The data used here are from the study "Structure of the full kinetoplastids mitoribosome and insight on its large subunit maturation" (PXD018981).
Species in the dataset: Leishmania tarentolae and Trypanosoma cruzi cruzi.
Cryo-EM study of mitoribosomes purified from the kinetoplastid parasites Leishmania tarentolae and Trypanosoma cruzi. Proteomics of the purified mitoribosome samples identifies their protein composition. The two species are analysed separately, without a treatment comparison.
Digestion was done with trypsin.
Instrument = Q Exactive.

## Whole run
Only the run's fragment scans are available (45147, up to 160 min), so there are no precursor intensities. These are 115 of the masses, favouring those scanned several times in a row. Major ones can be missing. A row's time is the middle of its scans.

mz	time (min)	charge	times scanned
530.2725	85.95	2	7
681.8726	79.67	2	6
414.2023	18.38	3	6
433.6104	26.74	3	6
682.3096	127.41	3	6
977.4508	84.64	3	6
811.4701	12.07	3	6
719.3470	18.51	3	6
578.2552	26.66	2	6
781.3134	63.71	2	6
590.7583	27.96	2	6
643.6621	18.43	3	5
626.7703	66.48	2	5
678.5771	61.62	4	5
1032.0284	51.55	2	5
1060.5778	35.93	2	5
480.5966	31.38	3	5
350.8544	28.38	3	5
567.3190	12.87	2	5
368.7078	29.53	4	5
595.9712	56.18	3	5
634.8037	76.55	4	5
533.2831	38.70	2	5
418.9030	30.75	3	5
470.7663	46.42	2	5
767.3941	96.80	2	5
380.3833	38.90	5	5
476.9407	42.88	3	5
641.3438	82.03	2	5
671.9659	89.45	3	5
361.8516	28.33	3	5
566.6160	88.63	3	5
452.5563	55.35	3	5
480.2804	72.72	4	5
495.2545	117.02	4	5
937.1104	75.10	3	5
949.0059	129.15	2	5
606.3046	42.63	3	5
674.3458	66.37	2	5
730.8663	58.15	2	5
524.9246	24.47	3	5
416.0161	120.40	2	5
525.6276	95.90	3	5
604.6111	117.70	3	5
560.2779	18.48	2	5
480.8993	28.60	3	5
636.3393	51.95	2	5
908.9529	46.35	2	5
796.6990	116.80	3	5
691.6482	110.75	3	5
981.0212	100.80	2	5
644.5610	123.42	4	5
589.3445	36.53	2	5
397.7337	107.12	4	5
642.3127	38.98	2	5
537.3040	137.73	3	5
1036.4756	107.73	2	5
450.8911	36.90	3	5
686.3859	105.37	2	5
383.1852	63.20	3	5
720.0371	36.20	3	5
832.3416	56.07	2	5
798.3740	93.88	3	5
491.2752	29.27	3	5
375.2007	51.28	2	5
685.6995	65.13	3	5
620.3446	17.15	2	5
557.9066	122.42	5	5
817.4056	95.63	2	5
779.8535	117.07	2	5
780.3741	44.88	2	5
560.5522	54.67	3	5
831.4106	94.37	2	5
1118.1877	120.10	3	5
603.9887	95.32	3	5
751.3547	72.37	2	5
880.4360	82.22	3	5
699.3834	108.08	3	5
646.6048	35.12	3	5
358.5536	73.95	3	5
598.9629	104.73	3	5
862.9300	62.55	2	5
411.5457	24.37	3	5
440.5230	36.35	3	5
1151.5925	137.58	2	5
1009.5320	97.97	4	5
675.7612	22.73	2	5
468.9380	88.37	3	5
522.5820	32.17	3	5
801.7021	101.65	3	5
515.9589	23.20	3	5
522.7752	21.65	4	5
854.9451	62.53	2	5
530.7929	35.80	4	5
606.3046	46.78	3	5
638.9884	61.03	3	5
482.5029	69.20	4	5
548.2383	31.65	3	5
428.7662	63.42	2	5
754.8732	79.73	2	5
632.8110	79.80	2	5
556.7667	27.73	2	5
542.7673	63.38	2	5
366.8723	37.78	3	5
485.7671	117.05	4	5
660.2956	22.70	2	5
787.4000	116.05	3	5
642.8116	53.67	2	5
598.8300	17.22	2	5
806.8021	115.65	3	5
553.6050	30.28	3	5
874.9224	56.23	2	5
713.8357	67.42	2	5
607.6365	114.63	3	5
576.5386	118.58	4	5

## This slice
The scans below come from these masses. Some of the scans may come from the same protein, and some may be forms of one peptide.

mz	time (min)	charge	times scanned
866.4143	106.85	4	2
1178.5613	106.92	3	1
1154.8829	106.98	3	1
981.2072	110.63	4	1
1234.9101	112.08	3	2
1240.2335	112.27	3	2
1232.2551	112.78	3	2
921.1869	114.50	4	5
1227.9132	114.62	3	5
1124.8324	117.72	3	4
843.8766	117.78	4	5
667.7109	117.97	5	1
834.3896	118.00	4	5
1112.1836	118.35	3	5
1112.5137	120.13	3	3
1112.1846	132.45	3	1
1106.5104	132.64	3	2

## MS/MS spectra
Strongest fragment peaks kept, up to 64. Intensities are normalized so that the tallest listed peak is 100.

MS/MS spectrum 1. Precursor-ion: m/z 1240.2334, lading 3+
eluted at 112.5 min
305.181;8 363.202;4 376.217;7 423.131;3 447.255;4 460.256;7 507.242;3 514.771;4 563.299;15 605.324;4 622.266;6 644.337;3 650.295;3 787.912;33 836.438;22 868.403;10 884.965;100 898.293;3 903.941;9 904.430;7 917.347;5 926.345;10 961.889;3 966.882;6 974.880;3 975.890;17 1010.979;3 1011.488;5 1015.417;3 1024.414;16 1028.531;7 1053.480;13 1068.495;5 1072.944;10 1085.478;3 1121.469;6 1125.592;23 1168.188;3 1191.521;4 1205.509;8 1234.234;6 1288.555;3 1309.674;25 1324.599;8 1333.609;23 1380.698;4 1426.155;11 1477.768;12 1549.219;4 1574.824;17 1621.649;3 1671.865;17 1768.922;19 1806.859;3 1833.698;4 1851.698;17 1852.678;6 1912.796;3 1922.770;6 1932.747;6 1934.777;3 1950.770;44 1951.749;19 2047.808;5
Annotated peaks:
- y3, 305.181
- internal PPPA, 363.202
- y4, 376.217
- internal C[Carbamidomethyl]DF, 423.131
- y5, 447.255
- internal PPPPA, 460.256
- b4, 507.242
- y12^2, 514.771
- y13^2, 563.299
- y7, 605.324
- b5, 622.266
- y18^2, 787.912
- y19^2, 836.438
- b7, 868.403
- y20^2, 884.965
- b16-18^2, 917.347
- b16^2, 926.345
- b17-18^2, 966.882
- b17^2, 975.890
- b18-18^2, 1015.417
- b18^2, 1024.414
- y12, 1028.531
- b9, 1053.480
- b19^2, 1072.944
- b20^2, 1121.469
- y13, 1125.592
- b22^2, 1205.509
- precursor-18^3, 1234.234
- b24-18^2, 1288.555
- y15, 1309.674
- y28-18^2, 1324.599
- y28^2, 1333.609
- y16, 1380.698
- y30^2, 1426.155
- y17, 1477.768
- y32^2, 1549.219
- y18, 1574.824
- b14, 1621.649
- y19, 1671.865
- y20, 1768.922
- b16-18, 1833.698
- b16, 1851.698
- a17, 1922.770
- b17-18, 1932.747
- b17, 1950.770
- b18, 2047.808
Proposed peptide: FAKC[Carbamidomethyl]DFVGQPGFNDDDVPPPPAPSPPPSAASAAASAK with a calcium ion in place of two protons (+37.947 Da) (unlocalised)
Estimated probability: 90%
Next best: none close
Protein: Dihydrolipoamide acetyltransferase (ECC02_009508, A0A7J6XTZ5, Trypanosoma cruzi)

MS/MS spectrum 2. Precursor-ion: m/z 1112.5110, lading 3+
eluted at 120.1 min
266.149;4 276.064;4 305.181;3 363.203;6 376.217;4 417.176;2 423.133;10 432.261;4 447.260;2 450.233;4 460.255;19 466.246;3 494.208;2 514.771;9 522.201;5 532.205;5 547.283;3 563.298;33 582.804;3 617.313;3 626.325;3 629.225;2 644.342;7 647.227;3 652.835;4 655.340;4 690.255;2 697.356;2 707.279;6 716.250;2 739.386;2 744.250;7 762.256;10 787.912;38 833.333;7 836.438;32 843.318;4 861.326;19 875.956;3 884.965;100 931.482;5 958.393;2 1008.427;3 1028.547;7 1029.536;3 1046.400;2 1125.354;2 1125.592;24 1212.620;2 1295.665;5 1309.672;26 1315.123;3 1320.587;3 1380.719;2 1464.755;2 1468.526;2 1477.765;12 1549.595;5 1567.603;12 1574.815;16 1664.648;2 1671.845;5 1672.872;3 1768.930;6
Compared with scan 1, the neutral mass is about 383.17 Da lighter. Recurring here: that scan's y15, y16, y17, y18, y18^2, y19^2, y20 and y20^2. Shifted by that mass: scan 1's b16 to 1468.526 (b13 here), b17 to 1567.603 (b14 here), b18 to 1664.648 (b15 here).
Annotated peaks:
- internal PPA, 266.149
- b2, 276.064
- y3, 305.181
- internal PPPA, 363.203
- y4, 376.217
- internal PGFN[Deamidated], 417.176
- b3, 423.133
- y5, 447.260
- internal PPAPS, 450.233
- internal PPPPA, 460.255
- y11^2, 466.246
- a4, 494.208
- y12^2, 514.771
- b4, 522.201
- internal PGFN[Deamidated]D, 532.205
- internal PPPAPS, 547.283
- y13^2, 563.298
- internal PGFN[Deamidated]DD, 647.227
- y15^2, 655.340
- b6-17, 690.255
- b6, 707.279
- y17^2, 739.386
- y18^2, 787.912
- y19^2, 836.438
- y20-18^2, 875.956
- y20^2, 884.965
- y11, 931.482
- b9, 1008.427
- y12, 1028.547
- y13, 1125.592
- y14, 1212.620
- y15, 1309.672
- y28^2, 1315.123
- y16, 1380.719
- b13, 1468.526
- y17, 1477.765
- b14-18, 1549.595
- b14, 1567.603
- y18, 1574.815
- b15, 1664.648
- y20, 1768.930
Proposed peptide: C[Carbamidomethyl]DFVGQPGFN[Deamidated]DDDVPPPPAPSPPPSAASAAASAK
Estimated probability: 90%
Next best: none close
Protein: Dihydrolipoamide acetyltransferase (ECC02_009508, A0A7J6XTZ5, Trypanosoma cruzi)

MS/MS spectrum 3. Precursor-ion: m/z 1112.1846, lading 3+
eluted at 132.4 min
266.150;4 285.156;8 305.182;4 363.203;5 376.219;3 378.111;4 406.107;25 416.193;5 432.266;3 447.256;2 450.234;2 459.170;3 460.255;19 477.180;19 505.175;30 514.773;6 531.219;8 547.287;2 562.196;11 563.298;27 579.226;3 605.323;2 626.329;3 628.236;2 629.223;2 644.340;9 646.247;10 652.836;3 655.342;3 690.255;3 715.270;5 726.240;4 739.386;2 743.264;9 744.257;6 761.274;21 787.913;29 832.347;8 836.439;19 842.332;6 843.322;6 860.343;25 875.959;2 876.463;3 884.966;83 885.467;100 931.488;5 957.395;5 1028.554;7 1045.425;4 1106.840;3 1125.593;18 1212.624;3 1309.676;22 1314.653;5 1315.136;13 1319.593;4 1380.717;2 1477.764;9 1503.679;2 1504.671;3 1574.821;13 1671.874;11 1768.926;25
Against scan 2, this peptide measures about 0.98 Da lighter. The peaks in common include that scan's y16, y17, y17^2, y18, y18^2, y19^2, y20 and y20^2.
Annotated peaks:
- internal PPA, 266.150
- internal VGQ, 285.156
- y3, 305.182
- internal PPPA, 363.203
- y4, 376.219
- internal PGFN, 416.193
- y5, 447.256
- internal PPAPS, 450.234
- internal PPPPA, 460.255
- y12^2, 514.773
- internal PGFND, 531.219
- internal PPPAPS, 547.287
- y13^2, 563.298
- b5, 579.226
- y7, 605.323
- internal PGFNDD, 646.247
- y15^2, 655.342
- b6-17, 690.255
- y17^2, 739.386
- y18^2, 787.913
- y19^2, 836.439
- y20-18^2, 875.959
- y20-18^2 13C, 876.463
- y20^2, 884.966
- y20^2 13C, 885.467
- y11, 931.488
- y13, 1125.593
- y14, 1212.624
- y15, 1309.676
- y16, 1380.717
- y17, 1477.764
- y18, 1574.821
- y19, 1671.874
- y20, 1768.926
Proposed peptide: C[Carbamidomethyl]DFVGQPGFNDDDVPPPPAPSPPPSAASAAASAK
Estimated probability: 90%
Next best: none close
Protein: Dihydrolipoamide acetyltransferase (ECC02_009508, A0A7J6XTZ5, Trypanosoma cruzi)

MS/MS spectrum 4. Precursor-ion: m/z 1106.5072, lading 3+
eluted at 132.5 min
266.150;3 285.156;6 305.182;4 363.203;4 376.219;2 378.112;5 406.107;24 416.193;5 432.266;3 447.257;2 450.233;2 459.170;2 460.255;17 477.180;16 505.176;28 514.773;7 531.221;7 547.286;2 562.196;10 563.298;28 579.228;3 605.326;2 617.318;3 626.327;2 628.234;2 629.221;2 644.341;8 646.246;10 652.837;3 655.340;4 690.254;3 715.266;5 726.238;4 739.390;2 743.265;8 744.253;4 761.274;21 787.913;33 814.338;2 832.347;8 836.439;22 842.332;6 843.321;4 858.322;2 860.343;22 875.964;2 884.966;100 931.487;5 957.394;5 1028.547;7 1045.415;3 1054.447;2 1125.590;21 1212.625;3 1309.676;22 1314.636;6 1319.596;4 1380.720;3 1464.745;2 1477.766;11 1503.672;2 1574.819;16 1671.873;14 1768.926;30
Against scan 3, this peptide measures about 17.03 Da lighter. Recurring here: scan 3's y17, y17^2, y18, y18^2, y19, y19^2, y20 and y20^2. Shifted by that mass: that scan's b5 to 562.196.
Annotated peaks:
- internal PPA, 266.150
- internal VGQ, 285.156
- y3, 305.182
- internal PPPA, 363.203
- y4, 376.219
- a3, 378.112
- b3, 406.107
- internal PGFN, 416.193
- y5, 447.257
- internal PPAPS, 450.233
- internal PPPPA, 460.255
- a4, 477.180
- b4, 505.176
- y12^2, 514.773
- internal PGFND, 531.221
- internal PPPAPS, 547.286
- b5, 562.196
- y13^2, 563.298
- y7, 605.326
- internal PGFNDD, 646.246
- y15^2, 655.340
- b6, 690.254
- y17^2, 739.390
- y18^2, 787.913
- y19^2, 836.439
- y20-18^2, 875.964
- y20^2, 884.966
- y11, 931.487
- y12, 1028.547
- y13, 1125.590
- y14, 1212.625
- y15, 1309.676
- y28^2, 1314.636
- y16, 1380.720
- y17, 1477.766
- y18, 1574.819
- y19, 1671.873
- y20, 1768.926
Proposed peptide: C[Pyro-carbamidomethyl]DFVGQPGFNDDDVPPPPAPSPPPSAASAAASAK
Estimated probability: 70%
Next best: none close
Protein: Dihydrolipoamide acetyltransferase (ECC02_009508, A0A7J6XTZ5, Trypanosoma cruzi), if the peptide is right

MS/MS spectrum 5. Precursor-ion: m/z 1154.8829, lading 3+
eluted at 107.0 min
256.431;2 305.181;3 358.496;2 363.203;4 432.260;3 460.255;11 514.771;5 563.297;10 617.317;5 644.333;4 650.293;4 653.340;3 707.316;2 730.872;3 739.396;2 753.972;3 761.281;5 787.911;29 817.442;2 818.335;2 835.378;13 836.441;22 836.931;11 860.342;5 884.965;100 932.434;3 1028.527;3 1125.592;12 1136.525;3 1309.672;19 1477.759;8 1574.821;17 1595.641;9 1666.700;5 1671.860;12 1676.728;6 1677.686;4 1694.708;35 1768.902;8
Against scan 3, the neutral mass is about 128.09 Da heavier. Recurring here: scan 3's y17, y17^2, y18, y18^2, y19, y19^2, y20 and y20^2. Shifted by that mass: scan 3's b5 to 707.316 (b6 here).
Annotated peaks:
- y3, 305.181
- internal PPPA, 363.203
- internal PPPPA, 460.255
- y12^2, 514.771
- y13^2, 563.297
- b5, 650.293
- b6, 707.316
- y17-17^2, 730.872
- y17^2, 739.396
- y18^2, 787.911
- b7-17, 818.335
- b7, 835.378
- y19^2, 836.441
- y20^2, 884.965
- b8, 932.434
- y12, 1028.527
- y13, 1125.592
- b10, 1136.525
- y15, 1309.672
- y17, 1477.759
- y18, 1574.821
- b14, 1595.641
- y19, 1671.860
- b15-18, 1676.728
- b15-17, 1677.686
- b15, 1694.708
- y20, 1768.902
Proposed peptide: KC[Carbamidomethyl]DFVGQPGFNDDDVPPPPAPSPPPSAASAAASAK
Estimated probability: 90%
Next best: none close
Protein: Dihydrolipoamide acetyltransferase (ECC02_009508, A0A7J6XTZ5, Trypanosoma cruzi)

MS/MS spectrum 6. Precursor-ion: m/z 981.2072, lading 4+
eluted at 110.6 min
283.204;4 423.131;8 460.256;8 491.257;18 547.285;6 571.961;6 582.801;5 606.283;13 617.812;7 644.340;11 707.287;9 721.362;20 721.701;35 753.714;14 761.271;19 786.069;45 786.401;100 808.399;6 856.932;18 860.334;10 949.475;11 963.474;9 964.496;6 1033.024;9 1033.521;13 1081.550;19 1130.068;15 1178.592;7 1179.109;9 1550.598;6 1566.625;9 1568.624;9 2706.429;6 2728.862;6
Compared with scan 3, the neutral mass is about 587.27 Da heavier. Shifted by that mass, divided by the ion's charge: scan 3's y4 to 963.474 (y10 here), y12^2 to 808.399 (y18^2 here), y13^2 to 856.932 (y19^2 here), y17^2 to 1033.024 (y23^2 here), y18^2 to 1081.550 (y24^2 here).
Annotated peaks:
- b3, 423.131
- internal PPPPA, 460.256
- y5, 491.257
- internal PPPAPS, 547.285
- y6, 606.283
- b6, 707.287
- y24^3, 721.362
- y24^3 13C, 721.701
- y25^3, 753.714
- y26^3, 786.069
- y26^3 13C, 786.401
- y18^2, 808.399
- y19^2, 856.932
- y10, 963.474
- y23^2, 1033.024
- y23^2 13C, 1033.521
- y24^2, 1081.550
- y25^2, 1130.068
- y26^2, 1178.592
- b14, 1566.625
Proposed peptide: C[Carbamidomethyl]DFVGQPGFNDDDVPPPPAPSPPPSAASAAASAKN[Deamidated]SGATR
Estimated probability: 90%
Next best: none close
Protein: Dihydrolipoamide acetyltransferase (ECC02_009508, A0A7J6XTZ5, Trypanosoma cruzi)

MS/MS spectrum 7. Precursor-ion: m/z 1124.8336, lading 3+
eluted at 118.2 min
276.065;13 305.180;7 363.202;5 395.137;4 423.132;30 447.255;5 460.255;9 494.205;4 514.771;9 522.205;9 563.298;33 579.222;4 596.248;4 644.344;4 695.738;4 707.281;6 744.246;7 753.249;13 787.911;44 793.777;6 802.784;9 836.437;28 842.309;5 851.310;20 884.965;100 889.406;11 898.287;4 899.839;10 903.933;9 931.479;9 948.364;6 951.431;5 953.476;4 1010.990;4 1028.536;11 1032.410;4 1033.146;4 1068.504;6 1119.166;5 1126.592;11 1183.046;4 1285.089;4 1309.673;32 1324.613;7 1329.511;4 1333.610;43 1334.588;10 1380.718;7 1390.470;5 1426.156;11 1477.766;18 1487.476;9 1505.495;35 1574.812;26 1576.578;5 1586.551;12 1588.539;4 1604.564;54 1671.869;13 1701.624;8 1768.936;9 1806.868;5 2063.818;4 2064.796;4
Against scan 3, the neutral mass is about 37.95 Da heavier. Shared peaks include that scan's y16, y17, y18, y18^2, y19, y19^2, y20 and y20^2.
Annotated peaks:
- b2, 276.065
- y3, 305.180
- internal PPPA, 363.202
- a3, 395.137
- b3, 423.132
- y5, 447.255
- internal PPPPA, 460.255
- a4, 494.205
- y12^2, 514.771
- b4, 522.205
- y13^2, 563.298
- b5, 579.222
- b6, 707.281
- y18^2, 787.911
- y19^2, 836.437
- y20^2, 884.965
- y11, 931.479
- y12, 1028.536
- y32^3, 1033.146
- precursor-17^3, 1119.166
- y25^2, 1183.046
- y27^2, 1285.089
- y15, 1309.673
- y28-18^2, 1324.613
- y28^2, 1333.610
- y16, 1380.718
- b12, 1390.470
- y30^2, 1426.156
- y17, 1477.766
- b13, 1505.495
- y18, 1574.812
- a14, 1576.578
- b14-18, 1586.551
- b14, 1604.564
- y19, 1671.869
- b15, 1701.624
- y20, 1768.936
- b19, 2063.818
Proposed peptide: C[Carbamidomethyl]DFVGQPGFNDDDVPPPPAPSPPPSAASAAASAK and a potassium ion in place of a proton (+37.956 Da), position not fixed by the fragments
Estimated probability: 90%
Next best: none close
Protein: Dihydrolipoamide acetyltransferase (ECC02_009508, A0A7J6XTZ5, Trypanosoma cruzi)

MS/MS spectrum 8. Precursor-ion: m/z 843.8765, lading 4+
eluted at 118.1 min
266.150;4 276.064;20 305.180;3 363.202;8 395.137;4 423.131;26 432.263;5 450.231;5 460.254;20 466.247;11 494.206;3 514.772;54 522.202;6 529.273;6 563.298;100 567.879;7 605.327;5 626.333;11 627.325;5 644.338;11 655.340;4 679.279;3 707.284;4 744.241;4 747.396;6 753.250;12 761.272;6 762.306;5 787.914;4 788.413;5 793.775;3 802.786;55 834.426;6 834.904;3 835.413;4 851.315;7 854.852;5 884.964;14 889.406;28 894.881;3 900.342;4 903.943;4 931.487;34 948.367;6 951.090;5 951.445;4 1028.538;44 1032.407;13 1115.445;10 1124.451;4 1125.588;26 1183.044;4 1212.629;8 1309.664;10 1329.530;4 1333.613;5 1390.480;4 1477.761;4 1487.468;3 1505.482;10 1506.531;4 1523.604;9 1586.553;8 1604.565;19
Against scan 3, this peptide measures about 37.94 Da heavier. Shared peaks include scan 3's y13, y13^2, y14, y15, y15^2, y17, y18^2 and y20^2.
Annotated peaks:
- internal PPA, 266.150
- b2, 276.064
- y3, 305.180
- internal PPPA, 363.202
- a3, 395.137
- b3, 423.131
- internal PPAPS, 450.231
- internal PPPPA, 460.254
- y11^2, 466.247
- a4, 494.206
- y12^2, 514.772
- b4, 522.202
- y13^2, 563.298
- y7, 605.327
- y15^2, 655.340
- b6, 707.284
- y9, 747.396
- y18^2, 787.914
- y18^2 13C, 788.413
- y10, 834.426
- y20^2, 884.964
- y11, 931.487
- y12, 1028.538
- y13, 1125.588
- y25^2, 1183.044
- y14, 1212.629
- y15, 1309.664
- y28^2, 1333.613
- b12, 1390.480
- y17, 1477.761
- b13-18, 1487.468
- b13, 1505.482
- b14-18, 1586.553
- b14, 1604.565
Proposed peptide: C[Carbamidomethyl]DFVGQPGFNDDDVPPPPAPSPPPSAASAAASAK with a calcium ion in place of two protons (+37.947 Da); the site is not settled
Estimated probability: 90%
Next best: none close
Protein: Dihydrolipoamide acetyltransferase (ECC02_009508, A0A7J6XTZ5, Trypanosoma cruzi)

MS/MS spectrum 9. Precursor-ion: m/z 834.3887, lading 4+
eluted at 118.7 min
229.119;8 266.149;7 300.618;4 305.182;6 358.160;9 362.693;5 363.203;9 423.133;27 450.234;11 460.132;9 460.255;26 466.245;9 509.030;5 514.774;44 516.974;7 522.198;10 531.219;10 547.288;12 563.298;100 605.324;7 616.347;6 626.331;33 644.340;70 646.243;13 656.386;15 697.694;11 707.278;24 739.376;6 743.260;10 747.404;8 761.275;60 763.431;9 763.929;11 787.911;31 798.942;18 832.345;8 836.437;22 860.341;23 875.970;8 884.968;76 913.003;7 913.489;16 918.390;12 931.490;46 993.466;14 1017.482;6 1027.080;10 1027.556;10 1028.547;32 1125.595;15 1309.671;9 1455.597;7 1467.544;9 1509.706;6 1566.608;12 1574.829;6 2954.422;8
Same neutral mass as scan 3, at another charge, but 14 min earlier. Recurring here: that scan's y13, y13^2, y15, y17^2, y18, y18^2, y19^2 and y20^2.
Annotated peaks:
- internal PPA, 266.149
- y3, 305.182
- internal PPPA, 363.203
- b3, 423.133
- internal PPAPS, 450.234
- internal NDDD, 460.132
- internal PPPPA, 460.255
- y11^2, 466.245
- y12^2, 514.774
- b4, 522.198
- internal PGFND, 531.219
- internal PPPAPS, 547.288
- y13^2, 563.298
- y7, 605.324
- internal PGFNDD, 646.243
- b6, 707.278
- y17^2, 739.376
- y9, 747.404
- y18^2, 787.911
- y19^2, 836.437
- y20-18^2, 875.970
- y20^2, 884.968
- y11-18, 913.489
- y11, 931.490
- y12, 1028.547
- y13, 1125.595
- y15, 1309.671
- b13, 1467.544
- b14, 1566.608
- y18, 1574.829
Proposed peptide: C[Carbamidomethyl]DFVGQPGFNDDDVPPPPAPSPPPSAASAAASAK
Estimated probability: 90%
Next best: none close
Protein: Dihydrolipoamide acetyltransferase (ECC02_009508, A0A7J6XTZ5, Trypanosoma cruzi)

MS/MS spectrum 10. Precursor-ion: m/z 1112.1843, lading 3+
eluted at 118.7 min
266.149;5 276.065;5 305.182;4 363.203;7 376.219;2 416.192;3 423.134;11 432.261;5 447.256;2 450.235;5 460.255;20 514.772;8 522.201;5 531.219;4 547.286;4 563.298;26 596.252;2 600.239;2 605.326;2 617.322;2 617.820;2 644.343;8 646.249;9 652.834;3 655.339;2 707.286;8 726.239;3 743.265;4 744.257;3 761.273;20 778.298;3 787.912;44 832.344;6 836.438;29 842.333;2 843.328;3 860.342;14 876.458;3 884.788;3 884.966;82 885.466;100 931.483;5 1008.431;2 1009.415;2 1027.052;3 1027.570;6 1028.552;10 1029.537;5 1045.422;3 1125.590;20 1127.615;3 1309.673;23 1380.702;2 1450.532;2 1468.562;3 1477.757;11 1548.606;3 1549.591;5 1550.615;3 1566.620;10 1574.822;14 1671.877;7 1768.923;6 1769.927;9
Same precursor as scan 3, but 14 min earlier. Recurring here: scan 3's y16, y17, y18, y18^2, y19, y19^2, y20 and y20^2.
Annotated peaks:
- internal PPA, 266.149
- b2, 276.065
- y3, 305.182
- internal PPPA, 363.203
- y4, 376.219
- internal PGFN, 416.192
- b3, 423.134
- y5, 447.256
- internal PPAPS, 450.235
- internal PPPPA, 460.255
- y12^2, 514.772
- b4, 522.201
- internal PGFND, 531.219
- internal PPPAPS, 547.286
- y13^2, 563.298
- y7, 605.326
- internal PGFNDD, 646.249
- y15^2, 655.339
- b6, 707.286
- y18^2, 787.912
- y19^2, 836.438
- y20-17^2, 876.458
- y20^2, 884.966
- y20^2 13C, 885.466
- y11, 931.483
- b9, 1008.431
- y13, 1125.590
- y15, 1309.673
- y16, 1380.702
- b13-17, 1450.532
- y17, 1477.757
- b14-18, 1548.606
- b14-17, 1549.591
- b14, 1566.620
- y18, 1574.822
- y19, 1671.877
- y20, 1768.923
- y20 13C, 1769.927
Proposed peptide: C[Carbamidomethyl]DFVGQPGFNDDDVPPPPAPSPPPSAASAAASAK
Estimated probability: 99%
Next best: none close
Protein: Dihydrolipoamide acetyltransferase (ECC02_009508, A0A7J6XTZ5, Trypanosoma cruzi)

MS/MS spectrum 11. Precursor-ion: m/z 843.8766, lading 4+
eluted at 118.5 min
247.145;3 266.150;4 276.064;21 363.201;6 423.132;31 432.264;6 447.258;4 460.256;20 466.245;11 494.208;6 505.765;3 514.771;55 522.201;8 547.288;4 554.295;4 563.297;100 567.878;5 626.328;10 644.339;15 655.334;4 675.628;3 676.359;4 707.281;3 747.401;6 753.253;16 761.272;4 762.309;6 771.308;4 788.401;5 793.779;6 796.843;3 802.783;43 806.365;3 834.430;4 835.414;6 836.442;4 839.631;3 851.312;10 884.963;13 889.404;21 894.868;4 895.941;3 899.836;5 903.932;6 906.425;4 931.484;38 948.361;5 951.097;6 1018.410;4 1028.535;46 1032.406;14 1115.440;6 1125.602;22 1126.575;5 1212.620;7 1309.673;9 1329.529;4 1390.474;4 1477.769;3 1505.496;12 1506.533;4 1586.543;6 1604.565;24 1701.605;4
Same precursor as scan 8 and at about the same time. Recurring here: that scan's y12, y12^2, y13^2, y14, y15, y15^2, y17 and y20^2.
Annotated peaks:
- internal FV, 247.145
- internal PPA, 266.150
- b2, 276.064
- internal PPPA, 363.201
- b3, 423.132
- y5, 447.258
- internal PPPPA, 460.256
- y11^2, 466.245
- a4, 494.208
- y12-18^2, 505.765
- y12^2, 514.771
- b4, 522.201
- internal PPPAPS, 547.288
- y13-18^2, 554.295
- y13^2, 563.297
- y15^2, 655.334
- y8, 676.359
- b6, 707.281
- y9, 747.401
- y10, 834.430
- y19^2, 836.442
- y20^2, 884.963
- y11, 931.484
- y12, 1028.535
- y14, 1212.620
- y15, 1309.673
- b12, 1390.474
- y17, 1477.769
- b13, 1505.496
- b14-18, 1586.543
- b14, 1604.565
- b15, 1701.605
Proposed peptide: C[Carbamidomethyl]DFVGQPGFNDDDVPPPPAPSPPPSAASAAASAK + a calcium ion in place of two protons (+37.947 Da) (site open)
Estimated probability: 90%
Next best: none close
Protein: Dihydrolipoamide acetyltransferase (ECC02_009508, A0A7J6XTZ5, Trypanosoma cruzi)

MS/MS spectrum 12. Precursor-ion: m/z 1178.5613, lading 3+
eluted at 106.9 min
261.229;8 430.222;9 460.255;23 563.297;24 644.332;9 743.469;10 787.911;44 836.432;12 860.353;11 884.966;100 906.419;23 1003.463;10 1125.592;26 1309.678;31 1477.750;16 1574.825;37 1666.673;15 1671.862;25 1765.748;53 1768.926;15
Compared with scan 5, this peptide measures about 71.04 Da heavier. Shared peaks include that scan's y15, y17, y18, y18^2, y19, y19^2, y20 and y20^2. Shifted by that mass: scan 5's b7 to 906.419 (b8 here), b8 to 1003.463 (b9 here), b14 to 1666.673 (b15 here), b15 to 1765.748 (b16 here).
Annotated peaks:
- y5-17, 430.222
- internal PPPPA, 460.255
- y13^2, 563.297
- y18^2, 787.911
- y19^2, 836.432
- y20^2, 884.966
- b8, 906.419
- b9, 1003.463
- y13, 1125.592
- y15, 1309.678
- y17, 1477.750
- y18, 1574.825
- b15, 1666.673
- y19, 1671.862
- b16, 1765.748
- y20, 1768.926
Proposed peptide: AKC[Carbamidomethyl]DFVGQPGFNDDDVPPPPAPSPPPSAASAAASAK
Estimated probability: 90%
Next best: none close
Protein: Dihydrolipoamide acetyltransferase (ECC02_009508, A0A7J6XTZ5, Trypanosoma cruzi)

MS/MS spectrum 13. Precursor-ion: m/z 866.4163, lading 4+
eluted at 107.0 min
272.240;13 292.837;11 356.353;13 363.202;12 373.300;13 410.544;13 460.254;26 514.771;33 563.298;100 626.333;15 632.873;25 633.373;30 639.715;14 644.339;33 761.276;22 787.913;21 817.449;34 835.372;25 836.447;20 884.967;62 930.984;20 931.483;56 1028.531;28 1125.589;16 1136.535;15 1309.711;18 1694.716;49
The same neutral mass as scan 5, at another charge and at about the same time. The peaks in common include that scan's b15, y12, y12^2, y13, y13^2, y18^2, y19^2 and y20^2.
Annotated peaks:
- internal PPPA, 363.202
- internal PPPPA, 460.254
- y12^2, 514.771
- y13^2, 563.298
- y18^2, 787.913
- b7, 835.372
- y19^2, 836.447
- y20^2, 884.967
- y11, 931.483
- y12, 1028.531
- y13, 1125.589
- b10, 1136.535
- b15, 1694.716
Proposed peptide: KC[Carbamidomethyl]DFVGQPGFNDDDVPPPPAPSPPPSAASAAASAK
Estimated probability: 60%
Next best: none close
Protein: Dihydrolipoamide acetyltransferase (ECC02_009508, A0A7J6XTZ5, Trypanosoma cruzi), if the peptide is right

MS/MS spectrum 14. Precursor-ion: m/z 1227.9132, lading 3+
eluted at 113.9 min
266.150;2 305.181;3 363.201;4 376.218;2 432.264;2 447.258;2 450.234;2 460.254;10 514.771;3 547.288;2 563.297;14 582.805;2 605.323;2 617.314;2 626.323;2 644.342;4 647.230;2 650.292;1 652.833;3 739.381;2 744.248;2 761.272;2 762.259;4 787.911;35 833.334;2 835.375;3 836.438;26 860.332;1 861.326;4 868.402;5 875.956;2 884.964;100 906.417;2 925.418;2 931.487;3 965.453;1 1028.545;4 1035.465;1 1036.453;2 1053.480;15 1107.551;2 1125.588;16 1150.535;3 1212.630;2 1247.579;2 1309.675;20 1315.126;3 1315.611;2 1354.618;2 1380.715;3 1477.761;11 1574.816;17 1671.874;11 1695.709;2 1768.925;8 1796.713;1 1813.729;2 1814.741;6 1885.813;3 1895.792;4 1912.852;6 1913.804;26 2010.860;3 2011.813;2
Compared with scan 2, the neutral mass is about 346.21 Da heavier. Recurring here: that scan's y17, y17^2, y18, y18^2, y19^2, y20, y20^2 and y28^2. Shifted by that mass: that scan's b4 to 868.402 (b7 here), b6 to 1053.480 (b9 here), b9 to 1354.618 (b12 here), b13 to 1814.741 (b16 here), b14 to 1913.804 (b17 here).
Annotated peaks:
- internal PPA, 266.150
- y3, 305.181
- internal PPPA, 363.201
- y4, 376.218
- y5, 447.258
- internal PPAPS, 450.234
- internal PPPPA, 460.254
- y12^2, 514.771
- internal PPPAPS, 547.288
- y13^2, 563.297
- y7, 605.323
- internal PGFN[Deamidated]DD, 647.230
- y17^2, 739.381
- y18^2, 787.911
- y19^2, 836.438
- b7, 868.402
- y20-18^2, 875.956
- y20^2, 884.964
- b8, 925.418
- y11, 931.487
- y12, 1028.545
- b9-18, 1035.465
- b9-17, 1036.453
- b9, 1053.480
- y13, 1125.588
- b10, 1150.535
- y14, 1212.630
- y15, 1309.675
- y28^2, 1315.126
- b12, 1354.618
- y16, 1380.715
- y17, 1477.761
- y18, 1574.816
- y19, 1671.874
- y20, 1768.925
- b16-18, 1796.713
- b16, 1814.741
- a17, 1885.813
- b17-18, 1895.792
- b17, 1913.804
- b18, 2010.860
Proposed peptide: FAKC[Carbamidomethyl]DFVGQPGFN[Deamidated]DDDVPPPPAPSPPPSAASAAASAK
Estimated probability: 90%
Next best: none close
Protein: Dihydrolipoamide acetyltransferase (ECC02_009508, A0A7J6XTZ5, Trypanosoma cruzi)

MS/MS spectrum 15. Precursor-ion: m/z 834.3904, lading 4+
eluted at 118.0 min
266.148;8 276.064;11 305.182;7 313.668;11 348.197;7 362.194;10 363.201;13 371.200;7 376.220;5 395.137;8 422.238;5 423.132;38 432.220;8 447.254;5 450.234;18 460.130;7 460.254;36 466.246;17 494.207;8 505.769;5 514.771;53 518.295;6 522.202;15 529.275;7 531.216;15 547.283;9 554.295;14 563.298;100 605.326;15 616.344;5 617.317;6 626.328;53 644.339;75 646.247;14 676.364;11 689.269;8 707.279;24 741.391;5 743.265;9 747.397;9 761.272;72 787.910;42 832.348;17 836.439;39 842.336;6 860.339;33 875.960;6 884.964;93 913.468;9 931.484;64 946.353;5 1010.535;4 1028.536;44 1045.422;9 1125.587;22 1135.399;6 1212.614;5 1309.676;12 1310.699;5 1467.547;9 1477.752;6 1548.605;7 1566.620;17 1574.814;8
The same neutral mass as scan 3, at another charge, but 14 min earlier. The peaks in common include scan 3's y13^2, y14, y15, y17, y18, y18^2, y19^2 and y20^2.
Annotated peaks:
- internal PPA, 266.148
- b2, 276.064
- y3, 305.182
- internal PPPA, 363.201
- y4, 376.220
- a3, 395.137
- b3, 423.132
- y5, 447.254
- internal PPAPS, 450.234
- internal NDDD, 460.130
- internal PPPPA, 460.254
- y11^2, 466.246
- a4, 494.207
- y12-18^2, 505.769
- y12^2, 514.771
- y6, 518.295
- b4, 522.202
- internal PGFND, 531.216
- internal PPPAPS, 547.283
- y13-18^2, 554.295
- y13^2, 563.298
- y7, 605.326
- internal PGFNDD, 646.247
- y8, 676.364
- b6-18, 689.269
- b6, 707.279
- y9, 747.397
- y18^2, 787.910
- y19^2, 836.439
- y20-18^2, 875.960
- y20^2, 884.964
- y11-18, 913.468
- y11, 931.484
- y12-18, 1010.535
- y12, 1028.536
- y13, 1125.587
- y14, 1212.614
- y15, 1309.676
- b13, 1467.547
- y17, 1477.752
- b14-18, 1548.605
- b14, 1566.620
- y18, 1574.814
Proposed peptide: C[Carbamidomethyl]DFVGQPGFNDDDVPPPPAPSPPPSAASAAASAK
Estimated probability: 99%
Next best: none close
Protein: Dihydrolipoamide acetyltransferase (ECC02_009508, A0A7J6XTZ5, Trypanosoma cruzi)

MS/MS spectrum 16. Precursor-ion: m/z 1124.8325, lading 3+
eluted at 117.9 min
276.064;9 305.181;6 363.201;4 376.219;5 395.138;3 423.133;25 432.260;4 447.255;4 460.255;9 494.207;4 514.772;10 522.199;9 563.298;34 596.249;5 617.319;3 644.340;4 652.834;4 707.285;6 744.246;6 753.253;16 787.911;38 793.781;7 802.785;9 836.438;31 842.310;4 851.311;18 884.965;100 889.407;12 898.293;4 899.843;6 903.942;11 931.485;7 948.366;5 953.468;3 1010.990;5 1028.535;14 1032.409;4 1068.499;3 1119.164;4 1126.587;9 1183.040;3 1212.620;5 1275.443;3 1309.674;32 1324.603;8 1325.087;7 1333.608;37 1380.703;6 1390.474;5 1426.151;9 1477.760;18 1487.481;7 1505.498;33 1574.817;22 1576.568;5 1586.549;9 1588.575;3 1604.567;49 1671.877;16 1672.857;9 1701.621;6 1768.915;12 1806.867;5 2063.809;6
Same neutral mass as scan 8, in a different charge state and at about the same time. A modification may sit on another residue here, which would move the fragments between the two sites. Recurring here: scan 8's y13^2, y14, y15, y17, y18^2, y20^2, y25^2 and y28^2.
Annotated peaks:
- b2, 276.064
- y3, 305.181
- internal PPPA, 363.201
- y4, 376.219
- a3, 395.138
- b3, 423.133
- y5, 447.255
- internal PPPPA, 460.255
- a4, 494.207
- y12^2, 514.772
- b4, 522.199
- y13^2, 563.298
- b6, 707.285
- y18^2, 787.911
- y19^2, 836.438
- y20^2, 884.965
- y11, 931.485
- y12, 1028.535
- y23^2, 1068.499
- precursor-17^3, 1119.164
- y25^2, 1183.040
- y14, 1212.620
- y15, 1309.674
- y28-18^2, 1324.603
- y28-17^2, 1325.087
- y28^2, 1333.608
- y16, 1380.703
- b12, 1390.474
- y30^2, 1426.151
- y17, 1477.760
- b13-18, 1487.481
- b13, 1505.498
- y18, 1574.817
- a14, 1576.568
- b14-18, 1586.549
- b14, 1604.567
- y19, 1671.877
- b15, 1701.621
- y20, 1768.915
- b19, 2063.809
Proposed peptide: C[Carbamidomethyl]DFVGQPGFNDDDVPPPPAPSPPPSAASAAASAK + a calcium ion in place of two protons (+37.947 Da) (site open)
Estimated probability: 90%
Next best: none close
Protein: Dihydrolipoamide acetyltransferase (ECC02_009508, A0A7J6XTZ5, Trypanosoma cruzi)

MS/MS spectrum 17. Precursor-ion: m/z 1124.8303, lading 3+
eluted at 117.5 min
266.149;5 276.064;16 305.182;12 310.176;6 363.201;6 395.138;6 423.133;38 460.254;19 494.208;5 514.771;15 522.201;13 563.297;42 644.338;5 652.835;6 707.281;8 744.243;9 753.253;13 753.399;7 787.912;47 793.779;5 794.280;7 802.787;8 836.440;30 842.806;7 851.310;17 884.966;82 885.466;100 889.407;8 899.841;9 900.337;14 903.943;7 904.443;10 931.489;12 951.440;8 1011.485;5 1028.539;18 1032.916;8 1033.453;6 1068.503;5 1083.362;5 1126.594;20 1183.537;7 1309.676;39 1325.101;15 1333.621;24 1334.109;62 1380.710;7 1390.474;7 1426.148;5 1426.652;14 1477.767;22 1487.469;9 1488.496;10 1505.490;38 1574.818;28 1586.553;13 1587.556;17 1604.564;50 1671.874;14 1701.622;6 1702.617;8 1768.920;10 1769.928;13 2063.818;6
Same precursor as scan 16 and at about the same time. The peaks in common include scan 16's y18^2, y19, y19^2, y20, y20^2, y23^2, y28^2 and y30^2.
Annotated peaks:
- internal PPA, 266.149
- b2, 276.064
- y3, 305.182
- internal PPPA, 363.201
- a3, 395.138
- b3, 423.133
- internal PPPPA, 460.254
- a4, 494.208
- y12^2, 514.771
- b4, 522.201
- y13^2, 563.297
- b6, 707.281
- y18^2, 787.912
- y19^2, 836.440
- y20^2, 884.966
- y20^2 13C, 885.466
- y11, 931.489
- y12, 1028.539
- y23^2, 1068.503
- y15, 1309.676
- y28-17^2, 1325.101
- y28^2, 1333.621
- y16, 1380.710
- b12, 1390.474
- y30^2, 1426.148
- y30^2 13C, 1426.652
- y17, 1477.767
- b13, 1505.490
- y18, 1574.818
- b14-18, 1586.553
- b14-18 13C, 1587.556
- b14, 1604.564
- y19, 1671.874
- b15, 1701.622
- b15 13C, 1702.617
- y20, 1768.920
- y20 13C, 1769.928
- b19, 2063.818
Proposed peptide: C[Carbamidomethyl]DFVGQPGFNDDDVPPPPAPSPPPSAASAAASAK with a calcium ion in place of two protons (+37.947 Da) (unlocalised)
Estimated probability: 90%
Next best: none close
Protein: Dihydrolipoamide acetyltransferase (ECC02_009508, A0A7J6XTZ5, Trypanosoma cruzi)

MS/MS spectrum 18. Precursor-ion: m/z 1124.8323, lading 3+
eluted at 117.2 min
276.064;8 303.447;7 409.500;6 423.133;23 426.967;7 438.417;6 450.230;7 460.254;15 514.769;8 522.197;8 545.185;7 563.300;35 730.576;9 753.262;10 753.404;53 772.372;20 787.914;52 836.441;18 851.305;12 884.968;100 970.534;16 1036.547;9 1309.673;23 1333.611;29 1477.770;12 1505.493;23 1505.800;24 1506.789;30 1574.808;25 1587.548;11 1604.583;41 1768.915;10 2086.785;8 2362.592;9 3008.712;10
Annotated peaks:
- b2, 276.064
- b3, 423.133
- internal PPPPA, 460.254
- y12^2, 514.769
- b4, 522.197
- y13^2, 563.300
- y18^2, 787.914
- y19^2, 836.441
- y20^2, 884.968
- y15, 1309.673
- y28^2, 1333.611
- y17, 1477.770
- b13, 1505.493
- y18, 1574.808
- b14-17, 1587.548
- b14, 1604.583
- y20, 1768.915
Proposed peptide: C[Carbamidomethyl]DFVGQPGFNDDDVPPPPAPSPPPSAASAAASAK + a calcium ion in place of two protons (+37.947 Da) (site open)
Estimated probability: 40%
Next best: none close
Protein: Dihydrolipoamide acetyltransferase (ECC02_009508, A0A7J6XTZ5, Trypanosoma cruzi), if the peptide is right

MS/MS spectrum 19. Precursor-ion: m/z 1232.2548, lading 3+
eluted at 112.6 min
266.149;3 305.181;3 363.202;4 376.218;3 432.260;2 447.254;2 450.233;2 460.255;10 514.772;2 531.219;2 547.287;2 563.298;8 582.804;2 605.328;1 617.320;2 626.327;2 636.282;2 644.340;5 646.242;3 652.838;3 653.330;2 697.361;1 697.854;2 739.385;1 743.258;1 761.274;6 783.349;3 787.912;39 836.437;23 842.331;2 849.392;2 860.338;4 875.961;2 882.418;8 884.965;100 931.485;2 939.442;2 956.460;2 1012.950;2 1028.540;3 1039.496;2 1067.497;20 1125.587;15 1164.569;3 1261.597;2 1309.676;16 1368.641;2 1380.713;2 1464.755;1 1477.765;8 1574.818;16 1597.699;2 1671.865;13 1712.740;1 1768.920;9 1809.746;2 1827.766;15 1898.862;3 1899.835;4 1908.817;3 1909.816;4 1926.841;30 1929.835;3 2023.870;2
Against scan 14, the neutral mass is about 13.02 Da heavier. Recurring here: that scan's y17, y17^2, y18, y18^2, y19, y19^2, y20 and y20^2. Shifted by that mass: scan 14's b16 to 1827.766, b17 to 1926.841, b18 to 2023.870.
Annotated peaks:
- internal PPA, 266.149
- y3, 305.181
- internal PPPA, 363.202
- y4, 376.218
- y5, 447.254
- internal PPAPS, 450.233
- internal PPPPA, 460.255
- y12^2, 514.772
- internal PGFND, 531.219
- internal PPPAPS, 547.287
- y13^2, 563.298
- y7, 605.328
- b5, 636.282
- internal PGFNDD, 646.242
- y17^2, 739.385
- b6, 783.349
- y18^2, 787.912
- y19^2, 836.437
- y20-18^2, 875.961
- b7, 882.418
- y20^2, 884.965
- y11, 931.485
- b8, 939.442
- y12, 1028.540
- a9, 1039.496
- b9, 1067.497
- y13, 1125.587
- y15, 1309.676
- b12, 1368.641
- y16, 1380.713
- y17, 1477.765
- y18, 1574.818
- b14, 1597.699
- y19, 1671.865
- b15, 1712.740
- y20, 1768.920
- b16-18, 1809.746
- b16, 1827.766
- b17-18, 1908.817
- b17-17, 1909.816
- b17, 1926.841
- b18, 2023.870
Proposed peptide: FAK[Methyl]C[Carbamidomethyl]DFVGQPGFNDDDVPPPPAPSPPPSAASAAASAK
Estimated probability: 75%
Next best: FAKC[Carbamidomethyl]D[Methyl]FVGQPGFNDDDVPPPPAPSPPPSAASAAASAK (10%)
Localization is not certain.
Protein: Dihydrolipoamide acetyltransferase (ECC02_009508, A0A7J6XTZ5, Trypanosoma cruzi)

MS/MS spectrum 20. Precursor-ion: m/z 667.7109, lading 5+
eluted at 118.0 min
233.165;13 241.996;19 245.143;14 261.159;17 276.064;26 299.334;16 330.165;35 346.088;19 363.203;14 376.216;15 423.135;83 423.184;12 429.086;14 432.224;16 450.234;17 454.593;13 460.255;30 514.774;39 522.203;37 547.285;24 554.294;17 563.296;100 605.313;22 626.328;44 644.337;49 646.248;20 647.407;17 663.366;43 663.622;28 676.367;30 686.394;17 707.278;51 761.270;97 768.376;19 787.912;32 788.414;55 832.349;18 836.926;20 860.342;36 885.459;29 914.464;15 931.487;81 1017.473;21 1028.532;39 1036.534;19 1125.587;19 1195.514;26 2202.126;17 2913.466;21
The same neutral mass as scan 9, at another charge. Shared peaks include that scan's b4, b6, y11, y12, y12^2, y13, y13^2 and y18^2.
Annotated peaks:
- b2, 276.064
- internal DDD, 346.088
- internal PPPA, 363.203
- y4, 376.216
- b3, 423.135
- internal FVGQ, 432.224
- internal PPAPS, 450.234
- internal PPPPA, 460.255
- y12^2, 514.774
- b4, 522.203
- internal PPPAPS, 547.285
- y13-18^2, 554.294
- y13^2, 563.296
- internal PGFNDD, 646.248
- y8, 676.367
- b6, 707.278
- y18^2, 787.912
- y18^2 13C, 788.414
- y11-17, 914.464
- y11, 931.487
- y12, 1028.532
- y13, 1125.587
Proposed peptide: C[Carbamidomethyl]DFVGQPGFNDDDVPPPPAPSPPPSAASAAASAK
Estimated probability: 90%
Next best: none close
Protein: Dihydrolipoamide acetyltransferase (ECC02_009508, A0A7J6XTZ5, Trypanosoma cruzi)

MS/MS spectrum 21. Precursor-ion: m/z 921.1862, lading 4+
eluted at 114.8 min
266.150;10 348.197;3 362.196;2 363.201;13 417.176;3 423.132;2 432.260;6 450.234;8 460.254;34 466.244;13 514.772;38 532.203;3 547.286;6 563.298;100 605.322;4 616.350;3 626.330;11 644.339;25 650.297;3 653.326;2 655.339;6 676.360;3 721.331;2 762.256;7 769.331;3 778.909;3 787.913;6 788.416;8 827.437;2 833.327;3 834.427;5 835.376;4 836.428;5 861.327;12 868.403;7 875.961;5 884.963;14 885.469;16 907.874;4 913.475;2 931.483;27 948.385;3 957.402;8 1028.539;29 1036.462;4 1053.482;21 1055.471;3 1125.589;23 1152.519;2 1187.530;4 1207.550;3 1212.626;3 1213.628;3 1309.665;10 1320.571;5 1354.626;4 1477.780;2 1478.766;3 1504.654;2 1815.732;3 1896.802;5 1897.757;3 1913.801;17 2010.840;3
The same neutral mass as scan 14, at another charge. Recurring here: scan 14's y13, y13^2, y14, y15, y17, y18^2, y19^2 and y20^2.
Annotated peaks:
- internal PPA, 266.150
- internal PPPA, 363.201
- internal PGFN[Deamidated], 417.176
- internal C[Carbamidomethyl]DF, 423.132
- internal PPAPS, 450.234
- internal PPPPA, 460.254
- y11^2, 466.244
- y12^2, 514.772
- internal PGFN[Deamidated]D, 532.203
- internal PPPAPS, 547.286
- y13^2, 563.298
- y7, 605.322
- y15^2, 655.339
- y8, 676.360
- b6, 769.331
- y18-18^2, 778.909
- y18^2, 787.913
- y18^2 13C, 788.416
- y19-18^2, 827.437
- y10, 834.427
- y19^2, 836.428
- b7, 868.403
- y20-18^2, 875.961
- y20^2, 884.963
- y20^2 13C, 885.469
- b16^2, 907.874
- y11-18, 913.475
- y11, 931.483
- b17-18^2, 948.385
- b17^2, 957.402
- y12, 1028.539
- b9-17, 1036.462
- b9, 1053.482
- y13, 1125.589
- b11, 1207.550
- y14, 1212.626
- y14 13C, 1213.628
- y15, 1309.665
- b12, 1354.626
- y17, 1477.780
- b17, 1913.801
- b18, 2010.840
Proposed peptide: FAKC[Carbamidomethyl]DFVGQPGFN[Deamidated]DDDVPPPPAPSPPPSAASAAASAK
Estimated probability: 90%
Next best: none close
Protein: Dihydrolipoamide acetyltransferase (ECC02_009508, A0A7J6XTZ5, Trypanosoma cruzi)

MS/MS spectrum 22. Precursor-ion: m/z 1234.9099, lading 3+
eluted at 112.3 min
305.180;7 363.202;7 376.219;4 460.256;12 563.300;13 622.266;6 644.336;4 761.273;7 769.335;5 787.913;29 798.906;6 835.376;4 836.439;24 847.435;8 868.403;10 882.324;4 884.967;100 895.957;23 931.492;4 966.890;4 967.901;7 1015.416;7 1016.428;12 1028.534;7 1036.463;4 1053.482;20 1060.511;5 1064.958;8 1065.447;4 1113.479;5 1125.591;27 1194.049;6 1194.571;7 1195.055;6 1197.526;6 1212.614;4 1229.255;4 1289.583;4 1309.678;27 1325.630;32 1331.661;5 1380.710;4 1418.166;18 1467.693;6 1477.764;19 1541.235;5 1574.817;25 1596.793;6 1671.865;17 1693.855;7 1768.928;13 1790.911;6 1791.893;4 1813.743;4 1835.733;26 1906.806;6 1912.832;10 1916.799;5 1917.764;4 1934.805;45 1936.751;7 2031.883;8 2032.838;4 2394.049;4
Relative to scan 1, the neutral mass is about 15.97 Da lighter. Shared peaks include that scan's y16, y17, y18, y18^2, y19, y19^2, y20 and y20^2. Shifted by that mass, divided by the ion's charge: that scan's b16 to 1835.733, b17 to 1934.805, b17^2 to 967.901, b18^2 to 1016.428, b19^2 to 1064.958.
Annotated peaks:
- y3, 305.180
- internal PPPA, 363.202
- y4, 376.219
- internal PPPPA, 460.256
- y13^2, 563.300
- b5, 622.266
- b6, 769.335
- y18^2, 787.913
- y19^2, 836.439
- b7, 868.403
- y20^2, 884.967
- y11, 931.492
- b17^2, 967.901
- b18^2, 1016.428
- y12, 1028.534
- b9-17, 1036.463
- b9, 1053.482
- y23^2, 1060.511
- b19^2, 1064.958
- b20^2, 1113.479
- y13, 1125.591
- b22^2, 1197.526
- y14, 1212.614
- b24^2, 1289.583
- y15, 1309.678
- y28^2, 1325.630
- y16, 1380.710
- y30^2, 1418.166
- y31^2, 1467.693
- y17, 1477.764
- y32^2, 1541.235
- y18, 1574.817
- y19, 1671.865
- y20, 1768.928
- b16, 1835.733
- a17, 1906.806
- b17-18, 1916.799
- b17-17, 1917.764
- b17, 1934.805
- b22, 2394.049
Proposed peptide: FAKC[Carbamidomethyl]DFVGQPGFNDDDVPPPPAPSPPPSAASAAASAK + a sodium ion in place of a proton (+21.982 Da) (site open)
Estimated probability: 90%
Next best: none close
Protein: Dihydrolipoamide acetyltransferase (ECC02_009508, A0A7J6XTZ5, Trypanosoma cruzi)

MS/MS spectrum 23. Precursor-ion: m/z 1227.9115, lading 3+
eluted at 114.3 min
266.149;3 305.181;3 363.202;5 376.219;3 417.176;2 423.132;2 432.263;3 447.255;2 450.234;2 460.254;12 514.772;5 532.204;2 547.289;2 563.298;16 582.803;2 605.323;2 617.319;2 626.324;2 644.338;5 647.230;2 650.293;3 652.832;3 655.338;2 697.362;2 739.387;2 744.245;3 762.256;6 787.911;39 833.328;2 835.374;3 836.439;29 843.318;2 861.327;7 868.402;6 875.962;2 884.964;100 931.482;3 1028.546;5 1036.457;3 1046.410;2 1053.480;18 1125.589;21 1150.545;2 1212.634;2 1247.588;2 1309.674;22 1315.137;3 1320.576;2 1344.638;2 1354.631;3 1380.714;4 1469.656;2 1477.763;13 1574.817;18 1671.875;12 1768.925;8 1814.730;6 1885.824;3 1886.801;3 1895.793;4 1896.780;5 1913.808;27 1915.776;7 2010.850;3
Same neutral mass as scan 21, in a different charge state. The peaks in common include that scan's y13^2, y14, y15, y15^2, y17, y18^2, y19^2 and y20^2.
Annotated peaks:
- internal PPA, 266.149
- y3, 305.181
- internal PPPA, 363.202
- y4, 376.219
- internal PGFN[Deamidated], 417.176
- internal C[Carbamidomethyl]DF, 423.132
- y5, 447.255
- internal PPAPS, 450.234
- internal PPPPA, 460.254
- y12^2, 514.772
- internal PGFN[Deamidated]D, 532.204
- internal PPPAPS, 547.289
- y13^2, 563.298
- y7, 605.323
- internal PGFN[Deamidated]DD, 647.230
- y15^2, 655.338
- y17^2, 739.387
- y18^2, 787.911
- y19^2, 836.439
- b7, 868.402
- y20-18^2, 875.962
- y20^2, 884.964
- y11, 931.482
- y12, 1028.546
- b9-17, 1036.457
- b9, 1053.480
- y13, 1125.589
- b10, 1150.545
- y14, 1212.634
- y15, 1309.674
- y28^2, 1315.137
- b12, 1354.631
- y16, 1380.714
- b13, 1469.656
- y17, 1477.763
- y18, 1574.817
- y19, 1671.875
- y20, 1768.925
- b16, 1814.730
- b17-18, 1895.793
- b17-17, 1896.780
- b17, 1913.808
- b18, 2010.850
Proposed peptide: FAKC[Carbamidomethyl]DFVGQPGFN[Deamidated]DDDVPPPPAPSPPPSAASAAASAK
Estimated probability: 98%
Next best: none close
Protein: Dihydrolipoamide acetyltransferase (ECC02_009508, A0A7J6XTZ5, Trypanosoma cruzi)

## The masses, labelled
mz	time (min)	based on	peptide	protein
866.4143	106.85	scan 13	KC[Carbamidomethyl]DFVGQPGFNDDDVPPPPAPSPPPSAASAAASAK (uncertain)	Dihydrolipoamide acetyltransferase (A0A7J6XTZ5), if the peptide is right
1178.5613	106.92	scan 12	AKC[Carbamidomethyl]DFVGQPGFNDDDVPPPPAPSPPPSAASAAASAK	Dihydrolipoamide acetyltransferase (A0A7J6XTZ5)
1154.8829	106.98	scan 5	KC[Carbamidomethyl]DFVGQPGFNDDDVPPPPAPSPPPSAASAAASAK	Dihydrolipoamide acetyltransferase (A0A7J6XTZ5)
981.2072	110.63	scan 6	C[Carbamidomethyl]DFVGQPGFNDDDVPPPPAPSPPPSAASAAASAKN[Deamidated]SGATR	Dihydrolipoamide acetyltransferase (A0A7J6XTZ5)
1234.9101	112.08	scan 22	FAKC[Carbamidomethyl]DFVGQPGFNDDDVPPPPAPSPPPSAASAAASAK + a sodium ion in place of a proton (+21.982 Da) (site open)	Dihydrolipoamide acetyltransferase (A0A7J6XTZ5)
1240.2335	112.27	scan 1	FAKC[Carbamidomethyl]DFVGQPGFNDDDVPPPPAPSPPPSAASAAASAK and a calcium ion in place of two protons (+37.947 Da), position not fixed by the fragments	Dihydrolipoamide acetyltransferase (A0A7J6XTZ5)
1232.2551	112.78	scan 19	FAK[Methyl]C[Carbamidomethyl]DFVGQPGFNDDDVPPPPAPSPPPSAASAAASAK (site uncertain)	Dihydrolipoamide acetyltransferase (A0A7J6XTZ5)
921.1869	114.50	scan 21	FAKC[Carbamidomethyl]DFVGQPGFN[Deamidated]DDDVPPPPAPSPPPSAASAAASAK	Dihydrolipoamide acetyltransferase (A0A7J6XTZ5)
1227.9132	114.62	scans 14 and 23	FAKC[Carbamidomethyl]DFVGQPGFN[Deamidated]DDDVPPPPAPSPPPSAASAAASAK	Dihydrolipoamide acetyltransferase (A0A7J6XTZ5)
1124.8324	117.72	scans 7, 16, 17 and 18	C[Carbamidomethyl]DFVGQPGFNDDDVPPPPAPSPPPSAASAAASAK with a calcium ion in place of two protons (+37.947 Da) (unlocalised)	Dihydrolipoamide acetyltransferase (A0A7J6XTZ5)
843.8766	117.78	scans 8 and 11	C[Carbamidomethyl]DFVGQPGFNDDDVPPPPAPSPPPSAASAAASAK and a calcium ion in place of two protons (+37.947 Da), position not fixed by the fragments	Dihydrolipoamide acetyltransferase (A0A7J6XTZ5)
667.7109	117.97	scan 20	C[Carbamidomethyl]DFVGQPGFNDDDVPPPPAPSPPPSAASAAASAK	Dihydrolipoamide acetyltransferase (A0A7J6XTZ5)
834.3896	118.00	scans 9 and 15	C[Carbamidomethyl]DFVGQPGFNDDDVPPPPAPSPPPSAASAAASAK	Dihydrolipoamide acetyltransferase (A0A7J6XTZ5)
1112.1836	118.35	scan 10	C[Carbamidomethyl]DFVGQPGFNDDDVPPPPAPSPPPSAASAAASAK	Dihydrolipoamide acetyltransferase (A0A7J6XTZ5)
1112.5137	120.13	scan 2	C[Carbamidomethyl]DFVGQPGFN[Deamidated]DDDVPPPPAPSPPPSAASAAASAK	Dihydrolipoamide acetyltransferase (A0A7J6XTZ5)
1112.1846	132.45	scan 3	C[Carbamidomethyl]DFVGQPGFNDDDVPPPPAPSPPPSAASAAASAK	Dihydrolipoamide acetyltransferase (A0A7J6XTZ5)
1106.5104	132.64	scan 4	C[Pyro-carbamidomethyl]DFVGQPGFNDDDVPPPPAPSPPPSAASAAASAK (uncertain)	Dihydrolipoamide acetyltransferase (A0A7J6XTZ5), if the peptide is right

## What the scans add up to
- Scans 1, 2, 3, 5, 6, 7, 8, 9, 10, 11, 12, 14, 15, 16, 17, 19, 20, 21, 22 and 23: 5 peptides of Dihydrolipoamide acetyltransferase (ECC02_009508, A0A7J6XTZ5, Trypanosoma cruzi). These scans cover residues 174-216 of its 269 residues. Scans 4, 13 and 18 may belong here too.